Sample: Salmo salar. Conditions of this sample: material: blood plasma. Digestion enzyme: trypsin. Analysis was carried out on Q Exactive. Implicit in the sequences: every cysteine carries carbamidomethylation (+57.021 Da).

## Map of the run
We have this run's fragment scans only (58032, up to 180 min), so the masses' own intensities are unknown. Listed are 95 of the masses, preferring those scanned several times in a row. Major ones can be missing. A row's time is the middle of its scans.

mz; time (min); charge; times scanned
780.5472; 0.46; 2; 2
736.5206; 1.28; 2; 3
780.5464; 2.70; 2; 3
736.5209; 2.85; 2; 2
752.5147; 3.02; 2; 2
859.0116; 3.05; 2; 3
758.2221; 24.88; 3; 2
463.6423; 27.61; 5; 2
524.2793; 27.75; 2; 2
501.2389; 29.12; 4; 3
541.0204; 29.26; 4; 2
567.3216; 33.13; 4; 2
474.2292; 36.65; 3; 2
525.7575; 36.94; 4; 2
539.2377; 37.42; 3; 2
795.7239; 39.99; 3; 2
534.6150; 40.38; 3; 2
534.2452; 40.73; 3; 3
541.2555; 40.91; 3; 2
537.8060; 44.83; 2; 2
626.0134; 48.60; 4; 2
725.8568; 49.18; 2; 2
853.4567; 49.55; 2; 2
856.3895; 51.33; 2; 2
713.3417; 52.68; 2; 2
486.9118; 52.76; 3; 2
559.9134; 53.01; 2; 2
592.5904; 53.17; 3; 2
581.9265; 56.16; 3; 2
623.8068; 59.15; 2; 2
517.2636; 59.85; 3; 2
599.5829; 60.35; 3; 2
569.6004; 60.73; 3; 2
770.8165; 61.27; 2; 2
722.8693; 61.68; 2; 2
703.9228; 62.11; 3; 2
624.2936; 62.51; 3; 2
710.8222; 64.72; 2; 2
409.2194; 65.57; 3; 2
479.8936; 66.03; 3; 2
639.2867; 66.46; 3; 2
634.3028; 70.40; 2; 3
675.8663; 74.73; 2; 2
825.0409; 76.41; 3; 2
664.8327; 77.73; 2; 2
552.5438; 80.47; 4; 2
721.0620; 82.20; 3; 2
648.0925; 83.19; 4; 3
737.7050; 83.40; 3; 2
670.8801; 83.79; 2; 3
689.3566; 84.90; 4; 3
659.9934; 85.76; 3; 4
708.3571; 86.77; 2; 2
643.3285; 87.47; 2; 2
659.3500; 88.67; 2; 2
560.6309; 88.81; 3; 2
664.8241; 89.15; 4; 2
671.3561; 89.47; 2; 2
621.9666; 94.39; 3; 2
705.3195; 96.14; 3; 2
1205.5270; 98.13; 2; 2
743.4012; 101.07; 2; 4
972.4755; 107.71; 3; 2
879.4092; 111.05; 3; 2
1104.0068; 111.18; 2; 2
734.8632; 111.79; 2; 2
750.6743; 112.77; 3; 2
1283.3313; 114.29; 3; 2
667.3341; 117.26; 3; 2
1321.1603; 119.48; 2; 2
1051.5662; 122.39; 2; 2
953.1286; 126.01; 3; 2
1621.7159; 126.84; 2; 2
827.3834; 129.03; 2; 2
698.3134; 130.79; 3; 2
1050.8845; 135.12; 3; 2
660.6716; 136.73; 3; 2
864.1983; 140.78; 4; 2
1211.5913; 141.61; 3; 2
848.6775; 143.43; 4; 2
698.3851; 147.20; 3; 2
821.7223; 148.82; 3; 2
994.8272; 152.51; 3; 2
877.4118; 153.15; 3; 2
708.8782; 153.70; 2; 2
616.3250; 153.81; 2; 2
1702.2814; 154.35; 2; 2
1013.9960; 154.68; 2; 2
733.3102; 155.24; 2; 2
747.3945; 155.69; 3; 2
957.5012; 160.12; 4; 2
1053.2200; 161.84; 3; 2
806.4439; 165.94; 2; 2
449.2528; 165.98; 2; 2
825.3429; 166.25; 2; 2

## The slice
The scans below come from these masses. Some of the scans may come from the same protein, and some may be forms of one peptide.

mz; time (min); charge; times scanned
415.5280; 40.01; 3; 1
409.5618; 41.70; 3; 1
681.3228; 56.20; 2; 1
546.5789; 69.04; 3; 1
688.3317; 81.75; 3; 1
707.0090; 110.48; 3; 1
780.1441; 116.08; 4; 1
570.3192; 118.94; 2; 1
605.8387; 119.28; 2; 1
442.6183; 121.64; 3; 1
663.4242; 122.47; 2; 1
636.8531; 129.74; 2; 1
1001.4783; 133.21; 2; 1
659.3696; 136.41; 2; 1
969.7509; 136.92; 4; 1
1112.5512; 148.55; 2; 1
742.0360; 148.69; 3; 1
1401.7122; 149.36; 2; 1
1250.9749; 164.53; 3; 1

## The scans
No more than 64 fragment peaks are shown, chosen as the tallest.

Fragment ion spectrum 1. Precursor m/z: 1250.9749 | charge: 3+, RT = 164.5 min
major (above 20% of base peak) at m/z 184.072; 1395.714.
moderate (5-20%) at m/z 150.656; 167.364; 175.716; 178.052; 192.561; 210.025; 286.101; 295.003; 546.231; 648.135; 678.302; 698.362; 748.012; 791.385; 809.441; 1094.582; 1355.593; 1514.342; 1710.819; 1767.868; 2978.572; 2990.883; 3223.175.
Likeliest peptide: TDSLEVEMTSYVLLALLSGPSM[+15.9949]PGFGLDYSTAIVR isolated at M+2 (confidence 55%)
Fragment ions:
y13	1395.714
y7	809.441
y13 2+	698.362
b12	1355.593
y10	1094.582
b5	546.231
b3-H2O	286.101

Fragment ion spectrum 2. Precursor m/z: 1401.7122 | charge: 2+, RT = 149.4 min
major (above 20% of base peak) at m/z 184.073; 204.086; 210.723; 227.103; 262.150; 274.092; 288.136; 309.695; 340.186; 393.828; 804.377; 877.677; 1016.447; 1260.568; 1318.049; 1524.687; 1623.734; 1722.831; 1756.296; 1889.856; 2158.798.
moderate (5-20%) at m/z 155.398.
Likeliest peptide: MPELTPLAQVVVYTMLPDGEAVADSR (confidence 60%)
Fragment ions:
y8	804.377
y14	1524.687
y10	1016.447
y16	1722.831
y2	262.150
y15	1623.734
y12	1260.568
int PE	227.103
int PEL	340.186

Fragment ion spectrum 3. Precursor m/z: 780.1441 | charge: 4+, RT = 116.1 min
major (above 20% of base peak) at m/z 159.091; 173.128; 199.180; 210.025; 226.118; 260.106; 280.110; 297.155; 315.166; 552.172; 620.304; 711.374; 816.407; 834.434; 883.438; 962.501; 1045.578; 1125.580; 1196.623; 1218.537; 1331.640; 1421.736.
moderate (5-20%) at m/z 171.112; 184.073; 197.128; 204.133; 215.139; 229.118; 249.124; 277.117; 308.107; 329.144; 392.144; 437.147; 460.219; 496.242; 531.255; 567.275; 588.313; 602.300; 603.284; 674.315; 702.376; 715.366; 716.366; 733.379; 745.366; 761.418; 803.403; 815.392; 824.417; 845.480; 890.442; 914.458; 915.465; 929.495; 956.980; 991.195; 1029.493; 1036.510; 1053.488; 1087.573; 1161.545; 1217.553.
Likeliest peptide: ASFTNVIITVCFEDVPQAYKPGIAYEGK (confidence 90%)
Fragment ions:
y8	834.434
y13 2+	711.374
y13	1421.736
int CFED	552.172
int PQA	297.155
b6	620.304
y11	1196.623
y10	1125.580
y3-H2O	315.166
int FED	392.144
b6-NH3	603.284
int PQAYK	588.313
b7	733.379
int PQAY	460.219
int CFE	437.147
y18 2+	1036.510
y5	567.275
y2	204.133
b6-H2O	602.300
b7-NH3	716.366
b7-H2O	715.366
b9-H2O	929.495
y4	496.242
y13-H2O 2+	702.376

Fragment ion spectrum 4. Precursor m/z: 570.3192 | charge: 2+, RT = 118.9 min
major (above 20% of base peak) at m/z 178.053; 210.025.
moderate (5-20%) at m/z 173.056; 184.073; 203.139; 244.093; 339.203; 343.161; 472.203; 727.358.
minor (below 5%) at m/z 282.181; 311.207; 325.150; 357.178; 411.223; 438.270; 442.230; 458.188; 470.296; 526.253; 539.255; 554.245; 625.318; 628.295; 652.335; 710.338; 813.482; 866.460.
Likeliest peptide: VDINEVGPLAL (confidence 90%)
Fragment ions:
y2	203.139
b7	727.358
b7-NH3	710.338
y5	470.296
b4	442.230
b6-H2O	652.335
b5-NH3	554.245

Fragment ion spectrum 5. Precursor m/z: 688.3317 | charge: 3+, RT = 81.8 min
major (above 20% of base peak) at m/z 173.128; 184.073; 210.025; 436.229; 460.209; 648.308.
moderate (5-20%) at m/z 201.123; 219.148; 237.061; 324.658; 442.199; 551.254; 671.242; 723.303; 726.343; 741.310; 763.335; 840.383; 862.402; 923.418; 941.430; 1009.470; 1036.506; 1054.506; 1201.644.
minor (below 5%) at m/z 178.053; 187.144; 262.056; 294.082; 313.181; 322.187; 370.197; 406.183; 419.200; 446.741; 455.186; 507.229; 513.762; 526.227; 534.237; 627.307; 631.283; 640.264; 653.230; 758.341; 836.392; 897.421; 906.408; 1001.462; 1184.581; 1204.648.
Likeliest peptide: SLSETHANTLFVDPDNFR (confidence 99%)
Fragment ions:
y5	648.308
y3	436.229
a2	173.128
b9	941.430
y8	1009.470
y6	763.335
b9-H2O	923.418
y7	862.402
y5 2+	324.658
b10-H2O	1036.506
b2	201.123
b10	1054.506
y4	551.254
b8	840.383
b7	726.343
y5-NH3	631.283
y2	322.187
y3-NH3	419.200
int SETH	455.186

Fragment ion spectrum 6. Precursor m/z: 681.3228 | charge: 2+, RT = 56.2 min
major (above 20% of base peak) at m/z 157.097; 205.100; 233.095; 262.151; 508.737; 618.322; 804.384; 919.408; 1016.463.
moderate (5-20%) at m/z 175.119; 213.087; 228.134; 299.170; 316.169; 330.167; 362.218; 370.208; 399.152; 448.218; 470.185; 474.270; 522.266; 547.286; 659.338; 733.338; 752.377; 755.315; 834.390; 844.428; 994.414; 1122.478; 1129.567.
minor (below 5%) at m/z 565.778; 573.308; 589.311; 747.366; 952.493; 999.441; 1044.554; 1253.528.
Likeliest peptide: TMLPDGEAVADSR (confidence 99%)
Fragment ions:
y10	1016.463
y2	262.151
b2	233.095
a2	205.100
y8	804.384
y9	919.408
y6	618.322
y10 2+	508.737
y1	175.119
y5	547.286
int PD	213.087
y4	448.218
int PDGEA	470.185
int PDGE	399.152
y7	747.366
y10-NH3	999.441

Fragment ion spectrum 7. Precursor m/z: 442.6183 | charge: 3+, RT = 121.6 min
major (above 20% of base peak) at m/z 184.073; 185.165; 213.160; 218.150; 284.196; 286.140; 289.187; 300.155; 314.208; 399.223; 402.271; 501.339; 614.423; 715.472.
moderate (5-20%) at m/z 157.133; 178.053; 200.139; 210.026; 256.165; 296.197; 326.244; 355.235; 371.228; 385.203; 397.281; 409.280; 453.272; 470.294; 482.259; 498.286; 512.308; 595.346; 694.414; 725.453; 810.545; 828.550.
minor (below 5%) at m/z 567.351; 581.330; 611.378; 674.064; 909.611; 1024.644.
Likeliest peptide: VLADVLTIVIAAK (confidence 99%)
Fragment ions:
a2	185.165
y5	501.339
b2	213.160
y3	289.187
y4	402.271
b4	399.223
y2	218.150
y7	715.472
int LAD	300.155
y6	614.423
int ADV	286.140
b3	284.196
int VLT	314.208
a4	371.228
y8-H2O	810.545
int VLT-H2O	296.197
y2-H2O	200.139
int VIAA	355.235
int IVI	326.244
int IAA	256.165
int IVIA	397.281
b7-H2O	694.414
y8	828.550
y10-H2O	1024.644
y9-H2O	909.611
b6	611.378

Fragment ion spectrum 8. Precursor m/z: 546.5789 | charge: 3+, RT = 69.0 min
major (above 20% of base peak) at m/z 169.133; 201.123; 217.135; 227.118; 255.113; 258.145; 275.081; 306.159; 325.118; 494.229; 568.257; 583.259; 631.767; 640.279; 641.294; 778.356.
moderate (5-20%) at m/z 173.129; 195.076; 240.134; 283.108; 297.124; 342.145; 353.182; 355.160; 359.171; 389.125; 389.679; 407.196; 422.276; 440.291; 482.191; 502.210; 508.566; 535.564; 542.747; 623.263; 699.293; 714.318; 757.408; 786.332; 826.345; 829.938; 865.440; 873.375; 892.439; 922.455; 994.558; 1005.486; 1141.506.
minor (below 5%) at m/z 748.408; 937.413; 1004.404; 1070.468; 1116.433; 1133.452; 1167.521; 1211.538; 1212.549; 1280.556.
Likeliest peptide: NPFNCNLHFSMEK (confidence 99%)
Fragment ions:
y5	641.294
y6	778.356
y2-H2O	258.145
y4	494.229
y10-NH3 2+	631.767
y9 2+	583.259
y10 2+	640.279
y6 2+	389.679
b2-NH3	195.076
y8	1005.486
b3-NH3	342.145
y3	407.196
y12 3+	508.566
int NCN	389.125
b3	359.171
int NCNL	502.210

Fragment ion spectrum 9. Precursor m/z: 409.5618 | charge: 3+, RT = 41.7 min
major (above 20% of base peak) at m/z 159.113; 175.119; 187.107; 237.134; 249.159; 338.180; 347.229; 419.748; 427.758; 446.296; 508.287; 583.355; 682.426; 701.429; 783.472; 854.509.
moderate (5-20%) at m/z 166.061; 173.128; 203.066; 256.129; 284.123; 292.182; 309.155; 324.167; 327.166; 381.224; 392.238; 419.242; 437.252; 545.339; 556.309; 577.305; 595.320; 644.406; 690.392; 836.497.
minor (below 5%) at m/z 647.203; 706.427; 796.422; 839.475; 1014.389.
Likeliest peptide: ADSVATVHVSIK (confidence 99%)
Fragment ions:
y5	583.355
y8	854.509
y4	446.296
y7	783.472
y3	347.229
y6	682.426
y8 2+	427.758
int TVH	338.180
int TVHV	437.252
y8-NH3 2+	419.242
y8-H2O	836.497
y5 2+	292.182
int HVS	324.167
y7 2+	392.238

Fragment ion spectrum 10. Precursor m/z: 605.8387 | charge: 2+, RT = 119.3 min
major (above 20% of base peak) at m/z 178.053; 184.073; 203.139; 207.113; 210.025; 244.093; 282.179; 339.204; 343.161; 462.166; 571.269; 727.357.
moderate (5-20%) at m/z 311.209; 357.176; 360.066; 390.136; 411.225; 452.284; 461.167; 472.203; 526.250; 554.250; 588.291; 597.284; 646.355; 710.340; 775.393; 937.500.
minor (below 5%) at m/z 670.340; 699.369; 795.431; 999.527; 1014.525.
Likeliest peptide: VDINEVGPLALA (confidence 90%)
Fragment ions:
y2	203.139
b7	727.357
b5	571.269
b7-NH3	710.340
b5-NH3	554.250
b9	937.500
b6	670.340
a7	699.369

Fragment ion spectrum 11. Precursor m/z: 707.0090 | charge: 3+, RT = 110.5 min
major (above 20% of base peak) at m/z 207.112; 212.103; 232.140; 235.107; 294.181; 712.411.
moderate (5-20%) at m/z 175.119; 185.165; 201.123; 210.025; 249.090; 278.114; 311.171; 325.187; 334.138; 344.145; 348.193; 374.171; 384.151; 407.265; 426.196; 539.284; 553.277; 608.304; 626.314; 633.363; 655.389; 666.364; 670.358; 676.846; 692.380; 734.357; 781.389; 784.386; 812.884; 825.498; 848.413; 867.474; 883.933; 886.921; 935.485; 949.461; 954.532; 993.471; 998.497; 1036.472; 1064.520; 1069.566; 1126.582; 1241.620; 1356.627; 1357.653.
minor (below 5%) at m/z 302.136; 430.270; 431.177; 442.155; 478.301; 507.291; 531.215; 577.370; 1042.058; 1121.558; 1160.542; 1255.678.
Likeliest peptide: SFLFGPNN[+0.9840]DKNDVYNVFK (confidence 70%) or SFLFGPN[+0.9840]NDKNDVYNVFK (confidence 25%)
Fragment ions, taking the likeliest candidate:
a2	207.112
b2	235.107
y2	294.181
y14 2+	812.884
b3	348.193
y10	1241.620
y5	670.358
y13 2+	784.386
y9	1126.582
int GPNN[+0.9840]	384.151
y8	998.497
y11	1356.627
y4	507.291
int PNN[+0.9840]D	442.155

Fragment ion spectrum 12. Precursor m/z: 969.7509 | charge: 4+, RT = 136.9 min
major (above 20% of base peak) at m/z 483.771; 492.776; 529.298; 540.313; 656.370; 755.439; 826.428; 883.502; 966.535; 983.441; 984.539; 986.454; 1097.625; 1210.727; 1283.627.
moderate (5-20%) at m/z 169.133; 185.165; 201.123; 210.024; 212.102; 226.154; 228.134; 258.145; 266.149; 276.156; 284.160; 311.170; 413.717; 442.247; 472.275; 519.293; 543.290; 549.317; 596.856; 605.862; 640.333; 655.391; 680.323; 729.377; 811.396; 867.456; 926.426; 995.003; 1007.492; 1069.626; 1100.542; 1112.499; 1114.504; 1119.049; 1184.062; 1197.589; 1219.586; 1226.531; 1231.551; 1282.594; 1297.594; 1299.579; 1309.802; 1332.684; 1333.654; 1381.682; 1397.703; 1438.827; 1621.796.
Likeliest peptide: GRIDTIVQTLLVEAEGTQETVSHNALLCPAEGPVEK isolated at M+1 (confidence 70%) or GRIDTIVQTLLVEAEGTQ[+0.9840]ETVSHNALLCPAEGPVEK (confidence 15%)
Fragment ions, taking the likeliest candidate:
y8	826.428
y9	986.454
y5	529.298
b9-H2O 2+	483.771
b10	1097.625
b7	755.439
b10-H2O 2+	540.313
b9-H2O	966.535
b11	1210.727
b6	656.370
b9 2+	492.776
y24 2+	1283.627
b8	883.502
b9	984.539
y4	472.275
y21 2+	1119.049
int VQ	228.134
b10 2+	549.317
b11 2+	605.862
b4	442.247
y15	1621.796
y13	1397.703
b12	1309.802
y15 2+	811.396
b13	1438.827
b5	543.290
y2-H2O	258.145
y8 2+	413.717
b11-H2O 2+	596.856
y2	276.156
int TV	201.123
y6-H2O	640.333
y7	729.377
b12 2+	655.391

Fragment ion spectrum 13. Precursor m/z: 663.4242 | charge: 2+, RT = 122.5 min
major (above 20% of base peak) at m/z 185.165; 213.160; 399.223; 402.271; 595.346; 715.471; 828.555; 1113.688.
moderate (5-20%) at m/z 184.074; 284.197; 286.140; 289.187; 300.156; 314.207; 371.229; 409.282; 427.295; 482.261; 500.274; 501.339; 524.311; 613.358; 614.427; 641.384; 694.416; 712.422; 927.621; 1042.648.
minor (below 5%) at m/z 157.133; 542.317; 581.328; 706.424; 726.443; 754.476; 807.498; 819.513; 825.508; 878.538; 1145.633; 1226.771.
The same neutral mass as scan 7, at another charge. Recurring here: scan 7's b3, b4, y3, y4, y5, y6, y7 and y8.
Likeliest peptide: VLADVLTIVIAAK (confidence 99%)
Fragment ions:
a2	185.165
b2	213.160
y8	828.555
y7	715.471
y11	1113.688
b4	399.223
y4	402.271
int LAD	300.156
y5	501.339
y3	289.187
int ADV	286.140
y10	1042.648
b7-H2O	694.416
int VLT	314.207
b3	284.197
y6	614.427
y9	927.621
b7	712.422
a4	371.229
b8	825.508
b8-H2O	807.498
y12	1226.771

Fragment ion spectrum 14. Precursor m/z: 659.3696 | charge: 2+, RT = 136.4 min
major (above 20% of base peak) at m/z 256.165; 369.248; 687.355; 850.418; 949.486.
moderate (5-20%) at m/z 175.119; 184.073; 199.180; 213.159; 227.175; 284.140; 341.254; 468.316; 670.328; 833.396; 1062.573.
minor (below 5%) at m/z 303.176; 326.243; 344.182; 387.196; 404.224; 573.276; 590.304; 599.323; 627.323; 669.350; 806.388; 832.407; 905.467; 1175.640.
Likeliest peptide: [+43.0058]-VLIVYPWTQR (confidence 90%)
Fragment ions:
b2	256.165
y5	687.355
y6	850.418
y7	949.486
b3	369.248
y8	1062.573
y5-NH3	670.328
y1	175.119
y6-NH3	833.396
int IV	213.159
int LI	227.175
a3	341.254
int PW	284.140
b4	468.316
int LI-CO	199.180
y4	590.304
int LIV	326.243
y5 2+	344.182
y6-H2O	832.407
y3-NH3	387.196
y3	404.224
y2	303.176
y4-NH3	573.276
y5-H2O	669.350

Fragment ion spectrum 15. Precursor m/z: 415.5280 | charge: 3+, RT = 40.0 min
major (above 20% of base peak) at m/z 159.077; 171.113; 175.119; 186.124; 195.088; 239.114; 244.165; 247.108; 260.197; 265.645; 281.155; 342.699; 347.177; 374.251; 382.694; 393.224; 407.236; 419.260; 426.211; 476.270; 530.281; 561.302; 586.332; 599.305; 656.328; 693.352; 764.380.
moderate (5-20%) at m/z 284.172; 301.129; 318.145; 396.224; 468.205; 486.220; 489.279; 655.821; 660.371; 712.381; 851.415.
Likeliest peptide: EYTSAYHFAR (confidence 99%)
Fragment ions:
y3	393.224
y4	530.281
y1	175.119
y4 2+	265.645
y5	693.352
y5 2+	347.177
y7 2+	426.211
y6 2+	382.694
y6	764.380
y7	851.415

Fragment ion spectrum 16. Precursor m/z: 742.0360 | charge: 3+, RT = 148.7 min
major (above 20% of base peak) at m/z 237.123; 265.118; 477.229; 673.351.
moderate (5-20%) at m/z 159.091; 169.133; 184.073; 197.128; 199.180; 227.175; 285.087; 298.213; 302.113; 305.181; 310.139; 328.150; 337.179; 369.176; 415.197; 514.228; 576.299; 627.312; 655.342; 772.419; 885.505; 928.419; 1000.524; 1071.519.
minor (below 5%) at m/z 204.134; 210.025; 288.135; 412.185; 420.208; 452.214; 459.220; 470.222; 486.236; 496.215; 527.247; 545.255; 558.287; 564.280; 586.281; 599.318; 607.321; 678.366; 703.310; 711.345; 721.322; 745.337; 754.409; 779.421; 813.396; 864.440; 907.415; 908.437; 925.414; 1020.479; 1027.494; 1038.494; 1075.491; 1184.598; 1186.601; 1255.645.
Likeliest peptide: TYFPETWIWDLVPVGDTGK (confidence 99%)
Fragment ions:
y7	673.351
a2	237.123
y5	477.229
b2	265.118
imm. W	159.091
y3	305.181
y7 2+	337.179
int PVGD	369.176
int VP-CO	169.133
int WD	302.113
y7-H2O	655.342
int PET	328.150
y8	772.419
y6	576.299
int PET-H2O	310.139
int PETW	514.228
int IWD	415.197
int VP	197.128
int PETWI	627.312
y10	1000.524
y9	885.505
b3	412.185
y2	204.134
int PVGDT	470.222
b8-H2O	1020.479
b8	1038.494
int TW	288.135
b7	925.414
y4	420.208
y11	1186.601
y5-H2O	459.220
b6-H2O	721.322
int PVGDTG	527.247
int PETWIW	813.396
y8-H2O	754.409
y6-H2O	558.287

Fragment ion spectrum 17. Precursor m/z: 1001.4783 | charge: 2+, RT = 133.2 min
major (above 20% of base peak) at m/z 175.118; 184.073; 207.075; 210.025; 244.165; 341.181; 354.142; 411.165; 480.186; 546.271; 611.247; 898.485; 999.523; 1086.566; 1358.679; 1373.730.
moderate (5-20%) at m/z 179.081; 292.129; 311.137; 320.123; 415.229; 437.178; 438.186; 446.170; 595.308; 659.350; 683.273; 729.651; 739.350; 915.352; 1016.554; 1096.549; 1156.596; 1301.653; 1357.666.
Likeliest peptide: [+43.0058]-YFGSFGDVSTPAAIMGNPK (confidence 90%)
Fragment ions:
y11	1086.566
y9	898.485
y2	244.165
b3	411.165
y10	999.523
y5	546.271
b4-H2O	480.186
b2	354.142
b1	207.075
y3-NH3	341.181
a1	179.081
y6	659.350
y14	1357.666
int FGS	292.129
int FGD	320.123
y4	415.229

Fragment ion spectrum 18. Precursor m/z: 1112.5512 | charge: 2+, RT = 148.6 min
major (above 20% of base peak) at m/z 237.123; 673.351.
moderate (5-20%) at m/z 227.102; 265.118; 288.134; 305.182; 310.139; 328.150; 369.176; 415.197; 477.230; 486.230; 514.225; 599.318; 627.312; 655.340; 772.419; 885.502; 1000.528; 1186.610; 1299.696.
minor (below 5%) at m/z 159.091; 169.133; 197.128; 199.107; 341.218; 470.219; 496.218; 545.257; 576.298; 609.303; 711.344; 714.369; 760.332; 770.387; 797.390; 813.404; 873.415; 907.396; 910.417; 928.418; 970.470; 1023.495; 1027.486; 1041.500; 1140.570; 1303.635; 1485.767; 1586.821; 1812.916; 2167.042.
The same neutral mass as scan 16, in a different charge state and at about the same time. Shared peaks include scan 16's y3, y5, y6, y7, y8, y9, y10 and y11.
Likeliest peptide: TYFPETWIWDLVPVGDTGK (confidence 99%)
Fragment ions:
y7	673.351
a2	237.123
b2	265.118
y5	477.230
int PET	328.150
y11	1186.610
y3	305.182
int PE	227.102
y7-H2O	655.340
int PET-H2O	310.139
y8	772.419
int PVGD	369.176
y10	1000.528
y9	885.502
int PETWI	627.312
int IWD	415.197
y12	1299.696
int TW	288.134
int PE-CO	199.107
y6	576.298
int VP	197.128
imm. W	159.091
int VP-CO	169.133
y13	1485.767
b7-H2O	907.396
y16	1812.916
y14	1586.821

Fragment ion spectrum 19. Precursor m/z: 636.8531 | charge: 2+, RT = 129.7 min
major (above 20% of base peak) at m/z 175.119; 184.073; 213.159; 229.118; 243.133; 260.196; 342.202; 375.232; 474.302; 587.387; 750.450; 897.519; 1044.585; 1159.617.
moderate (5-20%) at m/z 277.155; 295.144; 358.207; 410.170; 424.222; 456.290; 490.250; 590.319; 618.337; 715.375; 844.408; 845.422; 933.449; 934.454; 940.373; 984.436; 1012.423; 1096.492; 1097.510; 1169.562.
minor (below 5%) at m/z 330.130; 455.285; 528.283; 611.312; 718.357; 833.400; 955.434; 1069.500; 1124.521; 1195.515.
Likeliest peptide: LDFFYLVISR (confidence 99%)
Fragment ions:
y6	750.450
y5	587.387
y7	897.519
b2	229.118
y4	474.302
int LV	213.159
y8	1044.585
y1	175.119
y3	375.232
y9	1159.617
int YL	277.155
int FF	295.144
int DFF	410.170
int FYL	424.222
y4-H2O	456.290
y3-NH3	358.207

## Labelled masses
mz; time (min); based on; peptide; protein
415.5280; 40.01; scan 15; EYTSAYHFAR; Alpha-2-macroglobulin (A0ABM3DLD8)
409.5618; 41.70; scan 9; ADSVATVHVSIK; Alpha-2-macroglobulin (A0ABM3DLD8)
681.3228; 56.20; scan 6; TMLPDGEAVADSR; Alpha-2-macroglobulin (A0ABM3DLD8)
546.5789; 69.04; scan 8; NPFNCNLHFSMEK; Alpha-2-macroglobulin (A0ABM3DLD8)
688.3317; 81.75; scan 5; SLSETHANTLFVDPDNFR; HBB1 (or a close relative)
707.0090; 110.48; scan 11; SFLFGPNN[+0.9840]DKNDVYNVFK (site uncertain); Alpha-2-macroglobulin (A0ABM3DLD8)
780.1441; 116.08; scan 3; ASFTNVIITVCFEDVPQAYKPGIAYEGK; Alpha-2-macroglobulin (A0ABM3DLD8)
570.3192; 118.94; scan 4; VDINEVGPLAL; HBB1 (or a close relative)
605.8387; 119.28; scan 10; VDINEVGPLALA; HBB1 (or a close relative)
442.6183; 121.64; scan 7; VLADVLTIVIAAK; HBB1 (or a close relative)
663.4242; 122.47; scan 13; VLADVLTIVIAAK; HBB1 (or a close relative)
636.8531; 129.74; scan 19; LDFFYLVISR; Alpha-2-macroglobulin (A0ABM3DLD8)
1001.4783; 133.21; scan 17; [+43.0058]-YFGSFGDVSTPAAIMGNPK; HBB1 (or a close relative)
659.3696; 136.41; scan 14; [+43.0058]-VLIVYPWTQR; HBB1 (or a close relative)
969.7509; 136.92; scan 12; GRIDTIVQTLLVEAEGTQETVSHNALLCPAEGPVEK isolated at M+1 (uncertain); Alpha-2-macroglobulin (A0ABM3DLD8)
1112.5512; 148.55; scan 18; TYFPETWIWDLVPVGDTGK; Alpha-2-macroglobulin (A0ABM3DLD8)
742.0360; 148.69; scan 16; TYFPETWIWDLVPVGDTGK; Alpha-2-macroglobulin (A0ABM3DLD8)
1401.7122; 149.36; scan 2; MPELTPLAQVVVYTMLPDGEAVADSR (uncertain); Alpha-2-macroglobulin (A0ABM3DLD8), if the peptide is right
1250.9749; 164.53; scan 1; TDSLEVEMTSYVLLALLSGPSM[+15.9949]PGFGLDYSTAIVR isolated at M+2 (uncertain); Alpha-2-macroglobulin (A0ABM3DLD8), if the peptide is right

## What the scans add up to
- Scans 3, 6, 8, 9, 11, 12, 15, 16, 18 and 19: 9 peptides of Alpha-2-macroglobulin (LOC106580937, A0ABM3DLD8). These scans cover residues 96-107, 337-364, 440-449, 494-503, 546-558, 681-698, 712-724, 761-779 and 921-956 of its 1519 residues. Scans 1 and 2 may belong here too.
- Scans 4, 5, 7, 10, 13, 14 and 17: 6 peptides of Hemoglobin subunit beta-1 (HBB1, C0H824). These scans cover residues 86-97, 99-127 and 155-185 of its 214 residues.